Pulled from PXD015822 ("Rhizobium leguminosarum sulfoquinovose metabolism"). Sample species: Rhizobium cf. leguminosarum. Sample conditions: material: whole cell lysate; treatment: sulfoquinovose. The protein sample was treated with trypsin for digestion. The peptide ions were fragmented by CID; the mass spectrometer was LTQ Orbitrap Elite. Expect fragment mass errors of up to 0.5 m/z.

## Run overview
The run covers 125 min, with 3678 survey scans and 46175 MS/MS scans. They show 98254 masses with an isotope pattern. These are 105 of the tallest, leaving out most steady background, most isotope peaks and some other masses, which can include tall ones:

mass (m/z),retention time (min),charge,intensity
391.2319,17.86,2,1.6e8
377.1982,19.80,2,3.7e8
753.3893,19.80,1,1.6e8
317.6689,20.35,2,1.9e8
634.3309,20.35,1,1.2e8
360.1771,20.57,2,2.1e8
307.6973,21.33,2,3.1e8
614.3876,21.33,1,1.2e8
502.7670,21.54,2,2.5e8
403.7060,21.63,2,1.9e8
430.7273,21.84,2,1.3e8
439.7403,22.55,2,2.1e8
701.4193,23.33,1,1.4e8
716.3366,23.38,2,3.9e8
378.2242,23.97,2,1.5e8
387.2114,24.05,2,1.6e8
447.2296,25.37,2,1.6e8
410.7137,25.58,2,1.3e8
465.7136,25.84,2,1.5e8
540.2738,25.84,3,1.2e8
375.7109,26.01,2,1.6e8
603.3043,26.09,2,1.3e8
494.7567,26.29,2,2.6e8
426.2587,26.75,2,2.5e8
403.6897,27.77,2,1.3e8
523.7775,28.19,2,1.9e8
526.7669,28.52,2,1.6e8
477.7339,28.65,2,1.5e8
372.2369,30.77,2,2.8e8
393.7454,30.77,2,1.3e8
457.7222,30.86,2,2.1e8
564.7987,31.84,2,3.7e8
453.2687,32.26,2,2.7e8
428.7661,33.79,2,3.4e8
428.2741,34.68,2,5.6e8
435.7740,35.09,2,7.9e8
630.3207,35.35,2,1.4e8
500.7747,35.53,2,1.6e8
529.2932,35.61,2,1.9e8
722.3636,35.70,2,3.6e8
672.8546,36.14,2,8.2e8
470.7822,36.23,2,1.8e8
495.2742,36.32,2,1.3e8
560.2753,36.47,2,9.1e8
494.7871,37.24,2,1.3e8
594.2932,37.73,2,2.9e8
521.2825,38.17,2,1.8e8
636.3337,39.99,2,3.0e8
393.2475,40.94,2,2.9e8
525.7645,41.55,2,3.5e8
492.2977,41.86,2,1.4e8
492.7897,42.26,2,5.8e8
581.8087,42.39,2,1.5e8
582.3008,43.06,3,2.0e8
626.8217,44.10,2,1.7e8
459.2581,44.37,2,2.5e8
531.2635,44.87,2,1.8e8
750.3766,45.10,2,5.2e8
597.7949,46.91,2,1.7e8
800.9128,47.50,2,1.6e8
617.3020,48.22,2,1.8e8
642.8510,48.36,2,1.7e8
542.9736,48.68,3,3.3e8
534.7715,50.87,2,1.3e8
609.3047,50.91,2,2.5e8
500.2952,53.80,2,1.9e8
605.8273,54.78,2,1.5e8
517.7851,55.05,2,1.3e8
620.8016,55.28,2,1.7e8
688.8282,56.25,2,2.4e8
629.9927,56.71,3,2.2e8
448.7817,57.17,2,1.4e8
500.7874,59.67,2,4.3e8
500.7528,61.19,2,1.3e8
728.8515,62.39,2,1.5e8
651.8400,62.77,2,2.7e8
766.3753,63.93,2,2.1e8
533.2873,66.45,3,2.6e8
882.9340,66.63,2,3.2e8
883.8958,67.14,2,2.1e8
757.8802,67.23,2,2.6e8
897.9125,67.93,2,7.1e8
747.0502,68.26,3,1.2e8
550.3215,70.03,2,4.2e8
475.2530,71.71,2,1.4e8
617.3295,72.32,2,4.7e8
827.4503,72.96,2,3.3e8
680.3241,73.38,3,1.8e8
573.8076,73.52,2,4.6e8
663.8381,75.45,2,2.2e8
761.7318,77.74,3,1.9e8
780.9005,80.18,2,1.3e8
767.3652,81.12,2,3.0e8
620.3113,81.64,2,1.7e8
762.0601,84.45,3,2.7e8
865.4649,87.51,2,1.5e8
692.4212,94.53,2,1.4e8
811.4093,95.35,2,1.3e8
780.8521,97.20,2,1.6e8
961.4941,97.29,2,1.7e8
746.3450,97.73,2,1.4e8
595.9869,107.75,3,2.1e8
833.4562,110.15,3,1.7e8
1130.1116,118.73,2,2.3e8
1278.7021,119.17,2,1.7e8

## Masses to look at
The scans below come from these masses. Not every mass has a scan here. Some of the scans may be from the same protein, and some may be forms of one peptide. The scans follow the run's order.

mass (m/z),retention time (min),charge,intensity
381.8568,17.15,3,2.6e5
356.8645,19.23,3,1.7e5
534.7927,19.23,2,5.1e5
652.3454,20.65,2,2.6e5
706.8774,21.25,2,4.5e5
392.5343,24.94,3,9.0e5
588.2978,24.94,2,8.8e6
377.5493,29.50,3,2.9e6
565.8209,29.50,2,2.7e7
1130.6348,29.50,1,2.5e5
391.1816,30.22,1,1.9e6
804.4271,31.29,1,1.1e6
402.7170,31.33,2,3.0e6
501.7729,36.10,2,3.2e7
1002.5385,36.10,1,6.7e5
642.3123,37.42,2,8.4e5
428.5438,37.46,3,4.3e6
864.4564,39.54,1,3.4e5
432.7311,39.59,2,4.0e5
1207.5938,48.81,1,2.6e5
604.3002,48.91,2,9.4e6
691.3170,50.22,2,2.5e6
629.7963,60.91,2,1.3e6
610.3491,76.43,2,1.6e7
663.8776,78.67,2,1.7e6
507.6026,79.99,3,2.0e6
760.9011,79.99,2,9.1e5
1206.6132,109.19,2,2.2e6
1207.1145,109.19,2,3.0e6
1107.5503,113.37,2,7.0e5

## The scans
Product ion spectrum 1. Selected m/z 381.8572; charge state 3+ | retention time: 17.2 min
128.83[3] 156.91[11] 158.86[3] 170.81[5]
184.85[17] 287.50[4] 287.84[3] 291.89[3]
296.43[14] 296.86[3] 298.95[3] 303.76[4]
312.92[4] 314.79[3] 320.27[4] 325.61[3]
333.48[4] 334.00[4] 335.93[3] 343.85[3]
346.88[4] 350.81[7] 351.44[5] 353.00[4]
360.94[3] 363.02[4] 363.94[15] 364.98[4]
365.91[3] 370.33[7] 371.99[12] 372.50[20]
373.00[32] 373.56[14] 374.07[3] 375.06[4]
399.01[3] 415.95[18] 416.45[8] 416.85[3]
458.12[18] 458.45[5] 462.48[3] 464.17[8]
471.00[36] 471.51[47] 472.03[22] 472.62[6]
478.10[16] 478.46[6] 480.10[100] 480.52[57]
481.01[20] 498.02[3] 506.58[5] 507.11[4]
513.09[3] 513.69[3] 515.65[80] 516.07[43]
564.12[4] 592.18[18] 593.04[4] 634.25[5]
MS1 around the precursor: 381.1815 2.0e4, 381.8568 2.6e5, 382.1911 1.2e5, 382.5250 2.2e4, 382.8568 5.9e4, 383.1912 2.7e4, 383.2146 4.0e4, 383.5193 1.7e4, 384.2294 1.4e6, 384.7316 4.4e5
Best match: IAQSEHMTAR
Confidence: 0.95
Protein: NAD kinase (nadK, A0A179BXU1, Rhizobium leguminosarum)
Explained peaks: 480.10 -> y8^2, 515.65 -> y9^2, 373.00 -> y6^2, 478.10 -> y4

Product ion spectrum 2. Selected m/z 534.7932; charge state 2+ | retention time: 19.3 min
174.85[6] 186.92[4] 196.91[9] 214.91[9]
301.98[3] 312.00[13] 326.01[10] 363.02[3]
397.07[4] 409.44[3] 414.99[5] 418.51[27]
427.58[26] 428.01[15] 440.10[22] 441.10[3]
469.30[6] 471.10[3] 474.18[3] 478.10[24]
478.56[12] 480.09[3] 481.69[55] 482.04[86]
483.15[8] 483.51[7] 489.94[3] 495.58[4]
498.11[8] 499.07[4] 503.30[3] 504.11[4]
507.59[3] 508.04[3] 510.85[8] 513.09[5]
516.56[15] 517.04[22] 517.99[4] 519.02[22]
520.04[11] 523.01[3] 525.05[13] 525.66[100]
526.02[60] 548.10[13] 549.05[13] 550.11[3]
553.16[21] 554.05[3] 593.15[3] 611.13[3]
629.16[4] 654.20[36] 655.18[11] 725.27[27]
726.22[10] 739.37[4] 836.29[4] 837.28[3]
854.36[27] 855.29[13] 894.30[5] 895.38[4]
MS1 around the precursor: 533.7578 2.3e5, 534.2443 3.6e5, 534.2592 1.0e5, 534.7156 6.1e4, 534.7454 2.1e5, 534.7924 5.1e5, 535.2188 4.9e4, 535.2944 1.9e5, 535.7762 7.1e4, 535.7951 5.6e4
Best match: LTEATIQHR
Confidence: 0.99
Protein: Uncharacterized protein (ELI03_10505, A0A4Q8XYU2, Rhizobium leguminosarum)
Explained peaks: 525.66 -> precursor-H2O^2, 654.20 -> y5, 854.36 -> y7, 725.27 -> y6, 427.58 -> y7^2, 478.10 -> y8^2, 440.10 -> y3, 553.16 -> y4, 312.00 -> y2, 855.29 -> y7 13C, 655.18 -> y5 13C, 326.01 -> b3-H2O, 726.22 -> y6 13C, 196.91 -> b2-H2O, 214.91 -> b2, 498.11 -> b5-H2O, 894.30 -> b8, 629.16 -> b6, 397.07 -> b4-H2O, 836.29 -> y7-H2O, 739.37 -> b7-H2O, 554.05 -> y4 13C, 611.13 -> b6-H2O, 441.10 -> y3 13C

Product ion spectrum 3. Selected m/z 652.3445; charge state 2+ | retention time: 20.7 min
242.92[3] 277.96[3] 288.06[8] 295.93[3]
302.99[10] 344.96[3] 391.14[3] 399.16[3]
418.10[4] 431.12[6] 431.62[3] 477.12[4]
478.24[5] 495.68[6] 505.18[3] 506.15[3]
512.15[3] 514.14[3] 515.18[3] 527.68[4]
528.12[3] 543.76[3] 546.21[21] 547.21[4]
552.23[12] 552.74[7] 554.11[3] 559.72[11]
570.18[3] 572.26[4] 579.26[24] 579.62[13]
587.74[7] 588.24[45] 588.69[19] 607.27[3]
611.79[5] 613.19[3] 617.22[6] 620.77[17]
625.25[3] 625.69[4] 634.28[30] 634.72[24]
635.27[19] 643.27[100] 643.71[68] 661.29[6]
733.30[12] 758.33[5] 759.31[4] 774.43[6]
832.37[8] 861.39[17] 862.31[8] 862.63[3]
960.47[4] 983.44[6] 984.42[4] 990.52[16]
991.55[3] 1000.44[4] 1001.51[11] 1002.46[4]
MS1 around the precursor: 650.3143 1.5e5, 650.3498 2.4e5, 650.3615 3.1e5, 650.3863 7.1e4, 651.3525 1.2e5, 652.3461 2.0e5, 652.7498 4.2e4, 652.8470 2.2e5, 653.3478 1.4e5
Best match: EALESLDKDRK
Confidence: 0.99
Protein: Glutamine synthetase (glnA, P09826, Rhizobium leguminosarum) (or a close relative)
Explained peaks: 643.71 -> precursor-H2O^2, 588.24 -> y10^2, 546.21 -> y4, 861.39 -> y7, 990.52 -> y8, 552.23 -> y9^2, 1001.51 -> b9, 302.99 -> y2, 862.31 -> y7 13C, 661.29 -> y5, 983.44 -> b9-H2O, 774.43 -> y6, 758.33 -> b7, 547.21 -> y4 13C, 1002.46 -> b9 13C, 418.10 -> y3, 991.55 -> y8 13C, 512.15 -> b5-H2O, 625.25 -> b6-H2O

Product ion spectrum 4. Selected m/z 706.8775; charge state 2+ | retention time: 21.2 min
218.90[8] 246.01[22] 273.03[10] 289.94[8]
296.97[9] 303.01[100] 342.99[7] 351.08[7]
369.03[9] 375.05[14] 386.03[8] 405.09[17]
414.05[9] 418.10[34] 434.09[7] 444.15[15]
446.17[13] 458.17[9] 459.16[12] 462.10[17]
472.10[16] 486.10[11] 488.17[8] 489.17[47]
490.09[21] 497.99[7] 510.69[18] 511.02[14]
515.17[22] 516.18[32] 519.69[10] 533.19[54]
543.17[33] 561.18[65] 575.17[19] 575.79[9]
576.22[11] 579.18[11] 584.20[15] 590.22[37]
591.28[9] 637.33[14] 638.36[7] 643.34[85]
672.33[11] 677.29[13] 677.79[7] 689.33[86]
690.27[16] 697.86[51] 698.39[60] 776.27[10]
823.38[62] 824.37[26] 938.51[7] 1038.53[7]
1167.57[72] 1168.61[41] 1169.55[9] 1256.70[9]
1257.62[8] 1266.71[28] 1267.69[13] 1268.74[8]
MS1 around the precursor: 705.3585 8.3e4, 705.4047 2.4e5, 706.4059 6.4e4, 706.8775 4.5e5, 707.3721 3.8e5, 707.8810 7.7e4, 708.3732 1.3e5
Best match: RPVNAVADNTEVK
Confidence: 0.55
Protein: NAD kinase (nadK, A0A179BXU1, Rhizobium leguminosarum), if the peptide is right
Explained peaks: 1167.57 -> b11, 823.38 -> b8, 697.86 -> precursor-H2O^2, 1168.61 -> b11 13C, 590.22 -> y5, 1266.71 -> b12, 824.37 -> b8 13C, 246.01 -> y2, 584.20 -> b11^2, 637.33 -> b6, 375.05 -> y3, 1267.69 -> b12 13C, 459.16 -> y4-NH3, 776.27 -> y7, 519.69 -> b10^2, 458.17 -> y4-H2O, 1256.70 -> y12, 591.28 -> y5 13C, 1257.62 -> y12 13C, 1038.53 -> b10, 638.36 -> b6 13C

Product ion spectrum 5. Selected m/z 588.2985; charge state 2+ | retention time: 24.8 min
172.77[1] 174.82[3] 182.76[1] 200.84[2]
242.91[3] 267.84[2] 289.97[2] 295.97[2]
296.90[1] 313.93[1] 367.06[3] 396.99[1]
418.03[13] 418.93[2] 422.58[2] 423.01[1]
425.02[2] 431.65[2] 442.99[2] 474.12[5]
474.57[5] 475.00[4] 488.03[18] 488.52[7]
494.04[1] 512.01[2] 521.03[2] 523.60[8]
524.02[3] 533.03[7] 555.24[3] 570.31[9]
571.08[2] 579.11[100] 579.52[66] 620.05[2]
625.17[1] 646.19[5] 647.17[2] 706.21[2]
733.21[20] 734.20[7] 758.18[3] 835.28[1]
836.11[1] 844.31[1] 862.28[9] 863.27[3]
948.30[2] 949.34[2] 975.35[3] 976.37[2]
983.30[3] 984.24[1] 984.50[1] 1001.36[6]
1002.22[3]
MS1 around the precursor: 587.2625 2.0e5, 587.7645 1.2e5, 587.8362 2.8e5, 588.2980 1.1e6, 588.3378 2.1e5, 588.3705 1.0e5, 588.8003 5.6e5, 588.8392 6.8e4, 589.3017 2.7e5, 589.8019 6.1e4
Against scan 3, the neutral mass is about 128.09 Da lighter. The peaks in common include that scan's b7 and b9. Moved by the same mass: that scan's y4 to 418.03 (y3 here), y5 to 533.03 (y4 here), y6 to 646.19 (y5 here), y7 to 733.21 (y6 here), y8 to 862.28 (y7 here).
Best match: EALESLDKDR
Confidence: 0.99
Protein: Glutamine synthetase (glnA, P09826, Rhizobium leguminosarum) (or a close relative)
Explained peaks: 579.11 -> precursor-H2O^2, 733.21 -> y6, 488.03 -> y8^2, 418.03 -> y3, 862.28 -> y7, 523.60 -> y9^2, 734.20 -> y6 13C, 533.03 -> y4, 1001.36 -> b9, 646.19 -> y5, 863.27 -> y7 13C, 1002.22 -> b9 13C, 758.18 -> b7, 367.06 -> y6^2, 983.30 -> b9-H2O, 975.35 -> y8, 431.65 -> y7^2, 200.84 -> b2, 647.17 -> y5 13C, 418.93 -> y3 13C, 976.37 -> y8 13C

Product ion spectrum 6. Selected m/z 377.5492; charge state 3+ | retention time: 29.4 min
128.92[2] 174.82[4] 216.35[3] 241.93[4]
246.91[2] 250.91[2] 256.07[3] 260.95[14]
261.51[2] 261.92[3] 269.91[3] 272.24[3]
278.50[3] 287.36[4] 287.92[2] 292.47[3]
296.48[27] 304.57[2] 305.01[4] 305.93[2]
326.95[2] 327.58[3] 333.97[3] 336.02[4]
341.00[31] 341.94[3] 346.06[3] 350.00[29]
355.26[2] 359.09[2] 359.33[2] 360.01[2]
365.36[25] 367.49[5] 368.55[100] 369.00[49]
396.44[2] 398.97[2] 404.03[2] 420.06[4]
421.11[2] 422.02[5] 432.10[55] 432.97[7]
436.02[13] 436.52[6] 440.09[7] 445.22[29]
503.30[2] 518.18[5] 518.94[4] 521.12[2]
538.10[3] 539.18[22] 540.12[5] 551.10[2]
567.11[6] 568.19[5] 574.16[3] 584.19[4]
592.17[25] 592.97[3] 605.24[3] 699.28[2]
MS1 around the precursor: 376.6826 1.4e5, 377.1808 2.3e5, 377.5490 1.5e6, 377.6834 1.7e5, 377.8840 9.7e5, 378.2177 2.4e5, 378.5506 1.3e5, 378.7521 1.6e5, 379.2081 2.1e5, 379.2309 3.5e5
Best match: KIPTVC[Carbamidomethyl]GSLR
Confidence: 0.99
Protein: Glutamine synthetase (glnA, P09826, Rhizobium leguminosarum)
Explained peaks: 432.10 -> y4, 341.00 -> b6-H2O^2, 350.00 -> b6^2, 445.22 -> y8^2, 296.48 -> y5^2, 592.17 -> y5, 539.18 -> b5, 260.95 -> b5-H2O^2, 436.02 -> y8-H2O^2, 440.09 -> b4, 432.97 -> y4 13C, 540.12 -> b5 13C, 592.97 -> y5 13C, 346.06 -> y6^2, 699.28 -> b6

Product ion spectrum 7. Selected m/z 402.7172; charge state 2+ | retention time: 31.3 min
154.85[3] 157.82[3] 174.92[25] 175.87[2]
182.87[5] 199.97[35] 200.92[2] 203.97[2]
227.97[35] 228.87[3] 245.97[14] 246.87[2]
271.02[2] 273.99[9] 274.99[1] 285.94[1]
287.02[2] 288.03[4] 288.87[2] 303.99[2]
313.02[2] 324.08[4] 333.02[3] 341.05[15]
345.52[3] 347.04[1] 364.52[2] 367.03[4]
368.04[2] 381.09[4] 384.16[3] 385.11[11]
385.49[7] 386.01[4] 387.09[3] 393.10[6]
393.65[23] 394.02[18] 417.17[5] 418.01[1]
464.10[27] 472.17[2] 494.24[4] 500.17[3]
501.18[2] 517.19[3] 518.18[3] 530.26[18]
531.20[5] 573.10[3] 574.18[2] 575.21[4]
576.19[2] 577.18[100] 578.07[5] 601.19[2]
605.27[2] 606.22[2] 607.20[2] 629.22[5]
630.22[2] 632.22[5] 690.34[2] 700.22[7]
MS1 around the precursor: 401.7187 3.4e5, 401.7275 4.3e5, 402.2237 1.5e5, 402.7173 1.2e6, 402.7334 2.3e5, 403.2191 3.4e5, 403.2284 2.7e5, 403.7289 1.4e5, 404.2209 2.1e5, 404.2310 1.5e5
Best match: NLLMEGK
Confidence: 0.90
Protein: Hydroxyacylglutathione hydrolase (gloB, A0A7Y2W800, Rhizobium laguerreae)
Explained peaks: 577.18 -> y5, 227.97 -> b2, 199.97 -> a2, 464.10 -> y4, 393.65 -> precursor-H2O^2, 341.05 -> b3, 578.07 -> y5 13C, 324.08 -> b3-NH3, 333.02 -> y3, 472.17 -> b4, 313.02 -> a3, 690.34 -> y6, 601.19 -> b5

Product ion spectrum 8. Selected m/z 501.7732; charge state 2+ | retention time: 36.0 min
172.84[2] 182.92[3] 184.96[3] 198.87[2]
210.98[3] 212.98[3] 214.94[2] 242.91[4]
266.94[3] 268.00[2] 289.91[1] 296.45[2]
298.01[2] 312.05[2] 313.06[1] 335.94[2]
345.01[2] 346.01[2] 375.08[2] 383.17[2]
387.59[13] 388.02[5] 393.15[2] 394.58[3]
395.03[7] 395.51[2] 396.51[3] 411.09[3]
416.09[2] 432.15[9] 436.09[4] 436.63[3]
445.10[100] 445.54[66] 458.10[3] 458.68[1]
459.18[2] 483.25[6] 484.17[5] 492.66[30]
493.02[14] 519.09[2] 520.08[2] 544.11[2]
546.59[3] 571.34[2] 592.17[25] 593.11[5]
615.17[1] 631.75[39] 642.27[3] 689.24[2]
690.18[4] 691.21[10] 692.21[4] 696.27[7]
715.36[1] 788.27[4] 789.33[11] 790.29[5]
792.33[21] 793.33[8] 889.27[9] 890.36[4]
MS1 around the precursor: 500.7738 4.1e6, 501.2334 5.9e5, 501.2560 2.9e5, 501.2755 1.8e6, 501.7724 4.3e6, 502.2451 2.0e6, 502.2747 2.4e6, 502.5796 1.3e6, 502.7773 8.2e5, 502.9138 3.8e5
Against scan 6, the neutral mass is about 128.09 Da lighter. Recurring here: that scan's y4, y5 and y8^2. Shifted by that mass: that scan's b4 to 312.05 (b3 here), b5 to 411.09 (b4 here).
Best match: IPTVC[Carbamidomethyl]GSLR
Confidence: 0.99
Protein: Glutamine synthetase (glnA, P09826, Rhizobium leguminosarum)
Explained peaks: 445.10 -> y8^2, 492.66 -> precursor-H2O^2, 592.17 -> y5, 792.33 -> y7, 387.59 -> y7-H2O^2, 691.21 -> y6, 432.15 -> y4, 889.27 -> y8, 793.33 -> y7 13C, 593.11 -> y5 13C, 890.36 -> y8 13C, 692.21 -> y6 13C, 411.09 -> b4, 210.98 -> b2, 312.05 -> b3

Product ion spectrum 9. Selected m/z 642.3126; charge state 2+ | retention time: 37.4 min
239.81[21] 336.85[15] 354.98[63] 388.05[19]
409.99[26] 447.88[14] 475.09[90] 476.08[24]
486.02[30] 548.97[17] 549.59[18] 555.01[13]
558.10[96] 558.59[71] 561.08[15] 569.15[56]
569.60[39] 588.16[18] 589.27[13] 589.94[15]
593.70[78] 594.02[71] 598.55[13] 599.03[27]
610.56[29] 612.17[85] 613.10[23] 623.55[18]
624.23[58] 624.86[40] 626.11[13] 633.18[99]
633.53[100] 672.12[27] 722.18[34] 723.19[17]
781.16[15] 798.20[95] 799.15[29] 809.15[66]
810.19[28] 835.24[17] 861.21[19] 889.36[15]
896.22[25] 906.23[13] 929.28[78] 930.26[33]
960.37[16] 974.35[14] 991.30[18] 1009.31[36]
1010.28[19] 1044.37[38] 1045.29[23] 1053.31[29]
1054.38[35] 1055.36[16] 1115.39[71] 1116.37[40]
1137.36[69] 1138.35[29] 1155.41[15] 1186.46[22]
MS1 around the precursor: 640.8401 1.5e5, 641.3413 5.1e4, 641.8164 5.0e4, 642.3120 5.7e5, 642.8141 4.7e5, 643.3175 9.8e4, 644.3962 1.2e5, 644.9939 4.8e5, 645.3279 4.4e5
Best match: PAADMWHSLQK
Confidence: 0.99
Protein: Hydroxyacylglutathione hydrolase (gloB, A0A7Y2W800, Rhizobium laguerreae)
Explained peaks: 633.53 -> precursor-H2O^2, 558.10 -> y9^2, 798.20 -> y6, 475.09 -> y4, 612.17 -> y5, 929.28 -> y7, 593.70 -> y10^2, 1115.39 -> y9, 1137.36 -> b10, 809.15 -> b7, 354.98 -> b4, 569.15 -> b10^2, 1116.37 -> y9 13C, 1044.37 -> y8, 1009.31 -> b9, 930.26 -> y7 13C, 486.02 -> b5, 1138.35 -> b10 13C, 799.15 -> y6 13C, 810.19 -> b7 13C, 672.12 -> b6, 896.22 -> b8, 476.08 -> y4 13C, 1045.29 -> y8 13C, 613.10 -> y5 13C, 1186.46 -> y10, 388.05 -> y3, 1010.28 -> b9 13C, 991.30 -> b9-H2O, 781.16 -> a7 or y6-NH3

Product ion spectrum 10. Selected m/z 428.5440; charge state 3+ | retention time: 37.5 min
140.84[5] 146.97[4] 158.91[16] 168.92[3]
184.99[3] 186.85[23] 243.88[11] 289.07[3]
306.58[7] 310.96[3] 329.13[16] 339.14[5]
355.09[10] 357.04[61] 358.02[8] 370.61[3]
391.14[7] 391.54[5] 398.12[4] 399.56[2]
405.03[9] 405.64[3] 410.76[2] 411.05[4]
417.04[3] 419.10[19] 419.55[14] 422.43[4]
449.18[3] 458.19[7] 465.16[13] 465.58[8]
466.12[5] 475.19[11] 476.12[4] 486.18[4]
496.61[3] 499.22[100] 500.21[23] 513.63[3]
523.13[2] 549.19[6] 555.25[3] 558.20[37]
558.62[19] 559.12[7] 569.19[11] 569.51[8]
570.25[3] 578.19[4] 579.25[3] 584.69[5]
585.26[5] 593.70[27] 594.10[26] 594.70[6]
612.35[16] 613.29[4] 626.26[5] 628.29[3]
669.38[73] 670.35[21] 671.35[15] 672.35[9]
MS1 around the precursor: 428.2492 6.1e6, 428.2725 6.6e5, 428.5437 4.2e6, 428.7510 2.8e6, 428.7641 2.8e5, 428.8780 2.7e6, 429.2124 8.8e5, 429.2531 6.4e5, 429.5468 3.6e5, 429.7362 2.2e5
The same neutral mass as scan 9, at another charge and at about the same time. Shared peaks include scan 9's b4, b5, b10^2, y4, y5, y9^2 and y10^2.
Best match: PAADMWHSLQK
Confidence: 0.99
Protein: Hydroxyacylglutathione hydrolase (gloB, A0A7Y2W800, Rhizobium laguerreae)
Explained peaks: 558.20 -> y9^2, 593.70 -> y10^2, 612.35 -> y5, 158.91 -> imm(W), 465.16 -> y7^2, 569.19 -> b10^2, 243.88 -> b5^2, 475.19 -> y4, 355.09 -> b4, 405.03 -> b7^2, 613.29 -> y5 13C, 486.18 -> b5, 476.12 -> y4 13C

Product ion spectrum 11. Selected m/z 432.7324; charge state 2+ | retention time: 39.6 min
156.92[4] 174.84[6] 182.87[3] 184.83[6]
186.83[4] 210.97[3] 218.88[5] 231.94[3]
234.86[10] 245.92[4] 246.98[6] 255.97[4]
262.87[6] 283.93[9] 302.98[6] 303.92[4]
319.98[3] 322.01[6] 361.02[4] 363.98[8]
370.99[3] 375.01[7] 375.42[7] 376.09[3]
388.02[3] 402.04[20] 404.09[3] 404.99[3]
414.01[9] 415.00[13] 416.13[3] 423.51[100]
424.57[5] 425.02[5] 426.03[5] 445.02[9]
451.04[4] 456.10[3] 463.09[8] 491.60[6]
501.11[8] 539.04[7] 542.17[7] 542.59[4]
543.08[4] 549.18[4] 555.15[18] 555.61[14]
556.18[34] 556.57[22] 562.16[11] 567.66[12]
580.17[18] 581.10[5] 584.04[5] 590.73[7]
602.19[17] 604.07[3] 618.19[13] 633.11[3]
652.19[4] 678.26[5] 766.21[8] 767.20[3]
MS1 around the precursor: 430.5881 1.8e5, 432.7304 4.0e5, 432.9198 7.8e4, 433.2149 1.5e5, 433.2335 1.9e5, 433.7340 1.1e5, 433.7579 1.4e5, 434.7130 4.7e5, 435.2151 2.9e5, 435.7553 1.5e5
Best match: DFTVVAGR
Confidence: 0.99
Protein: Uncharacterized protein (ELI03_10505, A0A4Q8XYU2, Rhizobium leguminosarum)
Explained peaks: 423.51 -> precursor-H2O^2, 402.04 -> y4, 602.19 -> y6, 562.16 -> b5, 234.86 -> a2, 445.02 -> b4-H2O, 463.09 -> b4, 363.98 -> b3, 501.11 -> y5, 262.87 -> b2, 302.98 -> y3, 156.92 -> y1-H2O, 633.11 -> b6, 231.94 -> y2

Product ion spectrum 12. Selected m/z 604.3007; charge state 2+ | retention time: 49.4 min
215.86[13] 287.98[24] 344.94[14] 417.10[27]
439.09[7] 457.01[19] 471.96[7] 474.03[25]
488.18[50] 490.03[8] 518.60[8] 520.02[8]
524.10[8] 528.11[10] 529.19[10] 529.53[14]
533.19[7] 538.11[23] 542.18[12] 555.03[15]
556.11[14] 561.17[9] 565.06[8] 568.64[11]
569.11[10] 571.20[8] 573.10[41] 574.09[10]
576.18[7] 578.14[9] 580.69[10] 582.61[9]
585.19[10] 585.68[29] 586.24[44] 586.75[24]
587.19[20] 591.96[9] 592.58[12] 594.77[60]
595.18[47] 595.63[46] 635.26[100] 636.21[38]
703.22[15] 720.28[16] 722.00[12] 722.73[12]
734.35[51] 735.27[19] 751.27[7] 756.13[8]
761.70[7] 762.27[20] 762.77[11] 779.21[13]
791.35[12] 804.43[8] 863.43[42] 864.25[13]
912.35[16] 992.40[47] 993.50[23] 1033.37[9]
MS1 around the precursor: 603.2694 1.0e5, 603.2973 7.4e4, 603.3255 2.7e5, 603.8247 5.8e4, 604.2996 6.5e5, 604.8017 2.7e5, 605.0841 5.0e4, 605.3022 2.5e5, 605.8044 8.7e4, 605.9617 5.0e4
Best match: TNEEVFAEIR
Confidence: 0.99
Protein: Hydroxyacylglutathione hydrolase (gloB, A0A7Y2W800, Rhizobium laguerreae)
Explained peaks: 635.26 -> y5, 734.35 -> y6, 488.18 -> y4, 992.40 -> y8, 595.18 -> precursor-H2O^2, 863.43 -> y7, 573.10 -> b5, 636.21 -> y5 13C, 417.10 -> y3, 474.03 -> b4, 287.98 -> y2, 993.50 -> y8 13C, 735.27 -> y6 13C, 457.01 -> b4-NH3, 720.28 -> b6, 703.22 -> b6-NH3, 344.94 -> b3, 215.86 -> b2, 864.25 -> y7 13C, 791.35 -> b7, 574.09 -> b5 13C, 1033.37 -> b9

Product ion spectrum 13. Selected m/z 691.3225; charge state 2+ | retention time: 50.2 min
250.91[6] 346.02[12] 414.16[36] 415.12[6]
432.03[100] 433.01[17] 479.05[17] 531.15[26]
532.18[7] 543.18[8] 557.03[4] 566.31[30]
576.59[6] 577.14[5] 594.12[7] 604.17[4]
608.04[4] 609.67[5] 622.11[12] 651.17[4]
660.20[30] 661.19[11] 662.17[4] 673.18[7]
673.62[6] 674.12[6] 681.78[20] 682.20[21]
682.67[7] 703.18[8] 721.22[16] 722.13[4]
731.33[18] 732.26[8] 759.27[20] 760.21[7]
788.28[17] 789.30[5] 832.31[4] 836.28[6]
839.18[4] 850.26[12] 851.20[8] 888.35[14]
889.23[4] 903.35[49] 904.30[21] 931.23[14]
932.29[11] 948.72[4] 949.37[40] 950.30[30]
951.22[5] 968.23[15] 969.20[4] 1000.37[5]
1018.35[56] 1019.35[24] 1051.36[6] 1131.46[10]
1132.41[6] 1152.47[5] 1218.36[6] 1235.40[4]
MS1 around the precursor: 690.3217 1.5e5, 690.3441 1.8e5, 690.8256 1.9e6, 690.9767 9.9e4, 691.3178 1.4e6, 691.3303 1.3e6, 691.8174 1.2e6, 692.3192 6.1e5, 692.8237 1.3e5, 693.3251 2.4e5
Best match: not identified

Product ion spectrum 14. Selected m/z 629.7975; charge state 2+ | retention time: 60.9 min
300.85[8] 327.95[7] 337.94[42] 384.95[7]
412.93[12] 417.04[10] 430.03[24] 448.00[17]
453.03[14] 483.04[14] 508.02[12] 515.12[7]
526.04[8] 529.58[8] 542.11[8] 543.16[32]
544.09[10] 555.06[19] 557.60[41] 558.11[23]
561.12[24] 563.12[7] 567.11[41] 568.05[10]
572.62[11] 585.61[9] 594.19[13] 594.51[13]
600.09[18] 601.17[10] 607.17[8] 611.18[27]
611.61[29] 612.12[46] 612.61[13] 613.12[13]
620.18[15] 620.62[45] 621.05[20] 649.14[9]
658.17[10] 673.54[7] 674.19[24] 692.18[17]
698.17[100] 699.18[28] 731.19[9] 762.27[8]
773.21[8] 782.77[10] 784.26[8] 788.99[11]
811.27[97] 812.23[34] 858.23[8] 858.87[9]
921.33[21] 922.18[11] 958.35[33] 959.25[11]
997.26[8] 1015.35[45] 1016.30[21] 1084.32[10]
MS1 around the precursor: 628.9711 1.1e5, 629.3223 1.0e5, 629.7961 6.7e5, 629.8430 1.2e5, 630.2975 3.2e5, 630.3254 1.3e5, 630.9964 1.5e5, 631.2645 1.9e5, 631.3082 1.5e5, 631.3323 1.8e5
Best match: GSVGFLMNDYR
Confidence: 0.99
Protein: NAD kinase (nadK, A0A179BXU1, Rhizobium leguminosarum)
Explained peaks: 698.17 -> y5, 811.27 -> y6, 620.62 -> precursor-H2O^2, 1015.35 -> y8, 337.94 -> y2, 567.11 -> y4, 557.60 -> y9^2, 812.23 -> y6 13C, 958.35 -> y7, 543.16 -> b6-H2O, 699.18 -> y5 13C, 674.19 -> b7-H2O, 561.12 -> b6, 430.03 -> b5-H2O, 1016.30 -> y8 13C, 921.33 -> b9, 692.18 -> b7, 448.00 -> b5, 453.03 -> y3, 959.25 -> y7 13C, 922.18 -> b9 13C, 544.09 -> b6-H2O 13C, 568.05 -> y4 13C, 1084.32 -> b10, 300.85 -> b4

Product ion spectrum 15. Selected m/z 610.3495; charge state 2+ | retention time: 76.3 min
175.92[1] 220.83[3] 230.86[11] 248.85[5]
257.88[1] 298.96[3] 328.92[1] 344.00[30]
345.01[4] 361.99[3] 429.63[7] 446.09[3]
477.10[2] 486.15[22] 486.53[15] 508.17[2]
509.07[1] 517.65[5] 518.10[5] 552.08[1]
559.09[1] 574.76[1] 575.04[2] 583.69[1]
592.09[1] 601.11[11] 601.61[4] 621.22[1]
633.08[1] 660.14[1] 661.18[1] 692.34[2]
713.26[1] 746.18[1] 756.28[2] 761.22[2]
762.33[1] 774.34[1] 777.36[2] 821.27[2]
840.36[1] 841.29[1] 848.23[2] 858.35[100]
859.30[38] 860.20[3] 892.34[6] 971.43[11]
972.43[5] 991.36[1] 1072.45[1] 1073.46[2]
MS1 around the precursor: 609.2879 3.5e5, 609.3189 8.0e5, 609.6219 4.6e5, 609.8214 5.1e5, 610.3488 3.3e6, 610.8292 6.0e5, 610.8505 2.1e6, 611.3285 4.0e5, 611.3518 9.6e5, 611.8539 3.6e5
Best match: FTIPTTLGLEK
Confidence: 0.99
Protein: Hydroxyacylglutathione hydrolase (gloB, A0A7Y2W800, Rhizobium laguerreae)
Explained peaks: 858.35 -> y8, 859.30 -> y8 13C, 344.00 -> b3-H2O, 486.15 -> y9^2, 230.86 -> b2-H2O, 971.43 -> y9, 601.11 -> precursor-H2O^2, 429.63 -> y8^2, 972.43 -> y9 13C, 248.85 -> b2, 361.99 -> b3, 220.83 -> a2, 446.09 -> y4, 761.22 -> y7, 1073.46 -> b10, 762.33 -> y7 13C

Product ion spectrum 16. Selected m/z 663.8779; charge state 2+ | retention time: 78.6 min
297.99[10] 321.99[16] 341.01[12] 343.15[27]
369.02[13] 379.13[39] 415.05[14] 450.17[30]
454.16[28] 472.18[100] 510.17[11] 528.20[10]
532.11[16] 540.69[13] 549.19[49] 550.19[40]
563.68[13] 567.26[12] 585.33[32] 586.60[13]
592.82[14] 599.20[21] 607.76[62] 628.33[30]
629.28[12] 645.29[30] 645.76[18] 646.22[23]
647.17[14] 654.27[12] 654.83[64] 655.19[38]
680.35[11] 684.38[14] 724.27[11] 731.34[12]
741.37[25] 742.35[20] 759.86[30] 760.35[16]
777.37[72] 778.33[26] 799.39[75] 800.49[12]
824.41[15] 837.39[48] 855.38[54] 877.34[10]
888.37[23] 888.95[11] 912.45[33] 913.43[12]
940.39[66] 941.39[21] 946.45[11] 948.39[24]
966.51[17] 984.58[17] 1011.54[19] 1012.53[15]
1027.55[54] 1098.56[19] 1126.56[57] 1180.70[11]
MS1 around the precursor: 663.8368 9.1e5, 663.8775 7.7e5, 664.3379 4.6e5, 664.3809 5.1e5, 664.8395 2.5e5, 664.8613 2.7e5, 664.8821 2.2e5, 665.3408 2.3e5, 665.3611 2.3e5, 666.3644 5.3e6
Best match: VTVDIDVLEPVK
Confidence: 0.99
Protein: NAD kinase (nadK, A0A179BXU1, Rhizobium leguminosarum)
Explained peaks: 472.18 -> y4, 799.39 -> y7, 654.83 -> precursor-H2O^2, 1126.56 -> y10, 1027.55 -> y9, 855.38 -> b8, 837.39 -> b8-H2O, 912.45 -> y8, 585.33 -> y5, 454.16 -> y4-H2O, 343.15 -> y3, 984.58 -> b9, 966.51 -> b9-H2O, 684.38 -> y6, 415.05 -> b4, 913.43 -> y8 13C, 800.49 -> y7 13C, 567.26 -> y5-H2O, 1180.70 -> b11, 724.27 -> b7-H2O, 510.17 -> b5-H2O, 528.20 -> b5

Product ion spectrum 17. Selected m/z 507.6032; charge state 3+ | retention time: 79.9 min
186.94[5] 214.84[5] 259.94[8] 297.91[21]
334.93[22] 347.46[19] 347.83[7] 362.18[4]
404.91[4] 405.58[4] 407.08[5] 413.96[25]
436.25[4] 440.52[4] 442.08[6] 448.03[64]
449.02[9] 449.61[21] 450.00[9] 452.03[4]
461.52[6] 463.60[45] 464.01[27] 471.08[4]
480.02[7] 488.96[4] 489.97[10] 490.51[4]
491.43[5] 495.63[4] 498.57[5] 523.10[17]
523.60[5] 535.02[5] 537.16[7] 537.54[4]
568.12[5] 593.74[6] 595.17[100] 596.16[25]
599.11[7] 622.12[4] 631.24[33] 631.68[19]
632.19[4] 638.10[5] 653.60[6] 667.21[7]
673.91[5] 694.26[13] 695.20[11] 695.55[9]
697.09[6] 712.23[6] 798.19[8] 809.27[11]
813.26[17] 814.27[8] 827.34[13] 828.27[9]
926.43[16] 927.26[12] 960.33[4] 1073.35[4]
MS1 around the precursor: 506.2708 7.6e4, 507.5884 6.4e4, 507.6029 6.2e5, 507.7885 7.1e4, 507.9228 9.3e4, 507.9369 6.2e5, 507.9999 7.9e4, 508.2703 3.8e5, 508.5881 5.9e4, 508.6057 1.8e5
Best match: MKPLELDVFLC[Carbamidomethyl]R
Confidence: 0.99
Protein: Hydroxyacylglutathione hydrolase (gloB, A0A7Y2W800, Rhizobium laguerreae)
Explained peaks: 595.17 -> y4, 448.03 -> y3, 463.60 -> b8^2, 631.24 -> y10^2, 596.16 -> y4 13C, 413.96 -> b7^2, 334.93 -> y2, 926.43 -> b8, 827.34 -> b7, 694.26 -> y5, 927.26 -> b8 13C, 809.27 -> y6, 828.27 -> b7 13C, 695.55 -> y11^2, 449.02 -> y3 13C, 259.94 -> b2, 537.16 -> b9^2, 712.23 -> b6, 593.74 -> b10^2, 673.91 -> b11^2

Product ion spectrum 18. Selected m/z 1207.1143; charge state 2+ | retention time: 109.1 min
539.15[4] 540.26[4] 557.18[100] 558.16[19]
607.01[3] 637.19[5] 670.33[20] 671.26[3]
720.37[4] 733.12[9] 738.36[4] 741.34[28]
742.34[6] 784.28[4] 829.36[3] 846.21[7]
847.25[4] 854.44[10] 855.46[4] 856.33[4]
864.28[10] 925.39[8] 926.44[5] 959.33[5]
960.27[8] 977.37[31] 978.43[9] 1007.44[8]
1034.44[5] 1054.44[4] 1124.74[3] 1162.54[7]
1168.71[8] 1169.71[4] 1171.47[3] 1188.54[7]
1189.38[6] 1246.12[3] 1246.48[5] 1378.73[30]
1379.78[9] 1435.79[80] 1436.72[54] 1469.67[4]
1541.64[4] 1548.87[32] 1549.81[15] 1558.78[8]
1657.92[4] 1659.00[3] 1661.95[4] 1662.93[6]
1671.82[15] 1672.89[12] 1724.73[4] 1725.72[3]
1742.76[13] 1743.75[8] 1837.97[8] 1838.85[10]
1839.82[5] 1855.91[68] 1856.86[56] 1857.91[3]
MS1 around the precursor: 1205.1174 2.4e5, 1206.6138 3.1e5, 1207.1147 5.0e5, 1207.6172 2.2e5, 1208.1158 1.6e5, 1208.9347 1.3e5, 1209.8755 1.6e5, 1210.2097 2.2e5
Best match: EQFGC[Carbamidomethyl]EIIGPINEAIAIPGLDR selected as M+1
Confidence: 0.99
Protein: Hydroxyacylglutathione hydrolase (gloB, A0A7Y2W800, Rhizobium laguerreae)
Explained peaks: 557.18 -> y5, 1435.79 -> y14, 1855.91 -> b17, 1856.86 -> b17 13C, 1436.72 -> y14 13C, 1548.87 -> y15, 977.37 -> b8, 1378.73 -> y13, 741.34 -> y7, 670.33 -> y6, 558.16 -> y5 13C, 1549.81 -> y15 13C, 1671.82 -> b15, 1742.76 -> b16, 1672.89 -> b15 13C, 864.28 -> b7, 1838.85 -> b17-NH3, 854.44 -> y8, 978.43 -> b8 13C, 733.12 -> b6-H2O, 1379.78 -> y13 13C, 1168.71 -> y11, 1743.75 -> b16 13C, 925.39 -> y9, 1558.78 -> b14, 1837.97 -> b17-H2O, 960.27 -> b8-NH3, 846.21 -> b7-H2O, 742.34 -> y7 13C, 959.33 -> b8-H2O, 1839.82 -> b17-NH3 13C, 926.44 -> y9 13C, 1034.44 -> b9, 1054.44 -> y10, 1469.67 -> b13-H2O, 1661.95 -> y16, 855.46 -> y8 13C, 1169.71 -> y11 13C, 539.15 -> y5-H2O, 1541.64 -> b14-NH3, 1724.73 -> b16-H2O, 671.26 -> y6 13C

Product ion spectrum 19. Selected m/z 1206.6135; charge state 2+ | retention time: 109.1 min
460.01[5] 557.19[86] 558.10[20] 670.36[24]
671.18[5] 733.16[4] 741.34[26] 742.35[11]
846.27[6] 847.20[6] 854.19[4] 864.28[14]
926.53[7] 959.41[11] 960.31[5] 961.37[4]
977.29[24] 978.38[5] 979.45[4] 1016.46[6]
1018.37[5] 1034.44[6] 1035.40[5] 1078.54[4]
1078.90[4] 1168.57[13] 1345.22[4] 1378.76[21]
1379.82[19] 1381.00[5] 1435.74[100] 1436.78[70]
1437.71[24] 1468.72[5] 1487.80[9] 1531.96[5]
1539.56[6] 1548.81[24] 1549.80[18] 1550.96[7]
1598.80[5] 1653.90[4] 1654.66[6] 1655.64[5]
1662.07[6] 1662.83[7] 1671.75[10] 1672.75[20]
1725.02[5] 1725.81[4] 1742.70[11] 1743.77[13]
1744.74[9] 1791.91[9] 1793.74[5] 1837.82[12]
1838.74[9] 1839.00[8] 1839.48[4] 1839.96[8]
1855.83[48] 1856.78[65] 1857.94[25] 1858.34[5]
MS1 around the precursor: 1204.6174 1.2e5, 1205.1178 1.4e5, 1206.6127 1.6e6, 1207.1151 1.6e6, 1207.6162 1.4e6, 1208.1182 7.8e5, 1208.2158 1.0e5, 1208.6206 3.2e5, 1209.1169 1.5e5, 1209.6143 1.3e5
Best match: EQFGC[Carbamidomethyl]EIIGPINEAIAIPGLDR
Confidence: 0.99
Protein: Hydroxyacylglutathione hydrolase (gloB, A0A7Y2W800, Rhizobium laguerreae)
Explained peaks: 1435.74 -> y14, 557.19 -> y5, 1436.78 -> y14 13C, 1856.78 -> b17 13C, 1855.83 -> b17, 741.34 -> y7, 977.29 -> b8, 1548.81 -> y15, 670.36 -> y6, 1378.76 -> y13, 558.10 -> y5 13C, 1379.82 -> y13 13C, 1549.80 -> y15 13C, 864.28 -> b7, 1743.77 -> b16 13C, 1168.57 -> y11, 1837.82 -> b17-H2O, 742.35 -> y7 13C, 959.41 -> b8-H2O, 1742.70 -> b16, 1671.75 -> b15, 1487.80 -> b13, 1838.74 -> b17-H2O 13C, 1034.44 -> b9, 1016.46 -> b9-H2O, 847.20 -> b7-NH3, 846.27 -> b7-H2O, 1654.66 -> b15-NH3, 1655.64 -> b15-NH3 13C, 978.38 -> b8 13C, 671.18 -> y6 13C, 733.16 -> b6-H2O

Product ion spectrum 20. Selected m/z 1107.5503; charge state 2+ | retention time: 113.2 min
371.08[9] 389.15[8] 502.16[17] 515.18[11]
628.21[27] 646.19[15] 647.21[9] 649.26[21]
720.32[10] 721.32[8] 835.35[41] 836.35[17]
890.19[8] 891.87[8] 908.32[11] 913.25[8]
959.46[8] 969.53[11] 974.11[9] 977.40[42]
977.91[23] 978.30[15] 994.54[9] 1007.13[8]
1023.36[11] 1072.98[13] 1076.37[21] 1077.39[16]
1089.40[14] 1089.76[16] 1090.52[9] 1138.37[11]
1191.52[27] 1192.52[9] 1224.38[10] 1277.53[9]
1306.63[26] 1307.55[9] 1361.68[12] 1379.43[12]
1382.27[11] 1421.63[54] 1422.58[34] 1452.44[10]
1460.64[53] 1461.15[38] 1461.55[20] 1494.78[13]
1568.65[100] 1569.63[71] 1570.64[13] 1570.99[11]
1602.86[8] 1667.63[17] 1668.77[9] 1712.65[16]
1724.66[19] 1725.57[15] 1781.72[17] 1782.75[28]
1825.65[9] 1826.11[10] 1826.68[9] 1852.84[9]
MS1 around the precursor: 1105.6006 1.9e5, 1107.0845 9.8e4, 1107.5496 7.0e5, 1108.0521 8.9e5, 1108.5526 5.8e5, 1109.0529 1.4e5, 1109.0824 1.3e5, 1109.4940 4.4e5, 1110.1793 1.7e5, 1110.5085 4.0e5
Best match: FLTAGGVFDDDQIDAFIELK
Confidence: 0.99
Protein: Glutamine synthetase (glnA, P09826, Rhizobium leguminosarum)
Explained peaks: 1568.65 -> y13, 1569.63 -> y13 13C, 1421.63 -> y12, 977.40 -> y18^2, 835.35 -> y7, 1422.58 -> y12 13C, 628.21 -> b7-H2O, 1191.52 -> y10, 1306.63 -> y11, 649.26 -> y5, 1076.37 -> y9, 1724.66 -> y15, 502.16 -> y4, 1667.63 -> y14, 1781.72 -> y16, 836.35 -> y7 13C, 1077.39 -> y9 13C, 1712.65 -> b16, 1725.57 -> y15 13C, 646.19 -> b7, 1379.43 -> b13, 1023.36 -> b10, 1138.37 -> b11, 908.32 -> b9, 720.32 -> y6, 1852.84 -> y17, 1668.77 -> y14 13C, 1307.55 -> y11 13C, 1825.65 -> b17, 1192.52 -> y10 13C, 371.08 -> y3-H2O, 389.15 -> y3, 891.87 -> y16^2, 890.19 -> b9-H2O

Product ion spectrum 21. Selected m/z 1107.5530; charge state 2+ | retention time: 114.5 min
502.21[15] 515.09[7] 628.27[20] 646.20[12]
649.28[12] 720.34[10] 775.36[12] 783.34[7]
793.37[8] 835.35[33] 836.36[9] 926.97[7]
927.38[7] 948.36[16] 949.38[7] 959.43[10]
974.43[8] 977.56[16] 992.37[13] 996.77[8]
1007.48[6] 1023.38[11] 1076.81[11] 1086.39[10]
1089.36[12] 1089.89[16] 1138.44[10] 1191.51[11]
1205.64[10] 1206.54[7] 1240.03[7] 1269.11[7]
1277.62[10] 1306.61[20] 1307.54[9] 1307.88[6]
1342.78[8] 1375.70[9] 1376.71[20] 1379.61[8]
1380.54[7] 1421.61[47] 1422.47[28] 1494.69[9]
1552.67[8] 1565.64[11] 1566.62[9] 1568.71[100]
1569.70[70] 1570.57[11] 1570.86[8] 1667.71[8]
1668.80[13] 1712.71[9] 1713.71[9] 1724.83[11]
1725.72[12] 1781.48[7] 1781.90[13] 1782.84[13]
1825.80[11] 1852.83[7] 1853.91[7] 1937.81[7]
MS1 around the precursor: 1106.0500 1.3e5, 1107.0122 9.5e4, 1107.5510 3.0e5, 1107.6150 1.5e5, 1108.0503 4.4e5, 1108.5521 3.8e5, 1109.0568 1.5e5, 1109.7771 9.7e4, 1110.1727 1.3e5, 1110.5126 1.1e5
Same precursor as scan 20. The peaks in common include that scan's y11, y12, y13, y14, y15, y16, y17 and y18^2.
Best match: FLTAGGVFDDDQIDAFIELK
Confidence: 0.99
Protein: Glutamine synthetase (glnA, P09826, Rhizobium leguminosarum)
Explained peaks: 1568.71 -> y13, 1569.70 -> y13 13C, 1421.61 -> y12, 835.35 -> y7, 1422.47 -> y12 13C, 628.27 -> b7-H2O, 1306.61 -> y11, 948.36 -> y8, 977.56 -> y18^2, 502.21 -> y4, 1781.90 -> y16, 1782.84 -> y16 13C, 1725.72 -> y15 13C, 649.28 -> y5, 646.20 -> b7, 775.36 -> b8-H2O, 1023.38 -> b10, 1724.83 -> y15, 1191.51 -> y10, 1565.64 -> b15, 1825.80 -> b17, 1138.44 -> b11, 720.34 -> y6, 836.36 -> y7 13C, 1713.71 -> b16 13C, 1712.71 -> b16, 1566.62 -> b15 13C, 1494.69 -> b14, 1307.54 -> y11 13C, 1667.71 -> y14, 1379.61 -> b13, 793.37 -> b8, 1937.81 -> b18-NH3, 926.97 -> y17^2, 949.38 -> y8 13C, 1852.83 -> y17, 1380.54 -> b13 13C, 1853.91 -> y17 13C

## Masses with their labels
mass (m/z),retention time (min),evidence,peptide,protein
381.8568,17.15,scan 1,IAQSEHMTAR,nadK
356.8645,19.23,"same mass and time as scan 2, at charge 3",LTEATIQHR,Uncharacterized protein (A0A4Q8XYU2)
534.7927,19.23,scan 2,LTEATIQHR,Uncharacterized protein (A0A4Q8XYU2)
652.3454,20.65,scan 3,EALESLDKDRK,glnA (or a close relative)
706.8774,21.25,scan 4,RPVNAVADNTEVK (uncertain),"nadK, if the peptide is right"
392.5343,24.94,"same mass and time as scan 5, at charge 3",EALESLDKDR,glnA (or a close relative)
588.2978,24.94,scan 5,EALESLDKDR,glnA (or a close relative)
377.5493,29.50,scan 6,KIPTVC[Carbamidomethyl]GSLR,glnA
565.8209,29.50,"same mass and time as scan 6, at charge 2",KIPTVC[Carbamidomethyl]GSLR,glnA
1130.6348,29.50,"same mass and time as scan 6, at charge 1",KIPTVC[Carbamidomethyl]GSLR,glnA
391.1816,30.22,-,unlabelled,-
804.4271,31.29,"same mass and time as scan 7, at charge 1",NLLMEGK,gloB
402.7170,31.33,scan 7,NLLMEGK,gloB
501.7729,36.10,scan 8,IPTVC[Carbamidomethyl]GSLR,glnA
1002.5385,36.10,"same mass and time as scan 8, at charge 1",IPTVC[Carbamidomethyl]GSLR,glnA
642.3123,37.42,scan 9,PAADMWHSLQK,gloB
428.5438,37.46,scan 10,PAADMWHSLQK,gloB
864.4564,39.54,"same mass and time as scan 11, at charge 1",DFTVVAGR,Uncharacterized protein (A0A4Q8XYU2)
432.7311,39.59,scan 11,DFTVVAGR,Uncharacterized protein (A0A4Q8XYU2)
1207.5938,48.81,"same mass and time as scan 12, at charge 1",TNEEVFAEIR,gloB
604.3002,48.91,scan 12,TNEEVFAEIR,gloB
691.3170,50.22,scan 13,unlabelled,-
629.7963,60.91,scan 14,GSVGFLMNDYR,nadK
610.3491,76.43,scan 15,FTIPTTLGLEK,gloB
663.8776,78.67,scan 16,VTVDIDVLEPVK,nadK
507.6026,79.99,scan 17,MKPLELDVFLC[Carbamidomethyl]R,gloB
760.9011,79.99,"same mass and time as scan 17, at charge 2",MKPLELDVFLC[Carbamidomethyl]R,gloB
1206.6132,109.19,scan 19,EQFGC[Carbamidomethyl]EIIGPINEAIAIPGLDR,gloB
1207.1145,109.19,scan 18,EQFGC[Carbamidomethyl]EIIGPINEAIAIPGLDR selected as M+1,gloB
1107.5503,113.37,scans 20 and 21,FLTAGGVFDDDQIDAFIELK,glnA

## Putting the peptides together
- Scans 1, 14 and 16: 3 peptides of NAD kinase (nadK, A0A179BXU1, Rhizobium leguminosarum). These scans cover residues 69-79, 197-208 and 228-237 of its 257 residues. Scan 4 may belong here too.
- Scans 2 and 11: 2 peptides of Uncharacterized protein (ELI03_10505, A0A4Q8XYU2, Rhizobium leguminosarum). These scans cover residues 226-234 and 297-304 of its 367 residues.
- Scans 3, 5, 6, 8, 20 and 21: 5 peptides of Glutamine synthetase (glnA, P09826, Rhizobium leguminosarum). These scans cover residues 407-447 of its 469 residues. 2 of the peptides could also come from a close relative.
- Scans 7, 9, 10, 12, 15, 17, 18 and 19: 6 peptides of Hydroxyacylglutathione hydrolase (gloB, A0A7Y2W800, Rhizobium laguerreae). These scans cover residues 1-12, 71-92, 148-158, 208-218 and 234-250 of its 256 residues.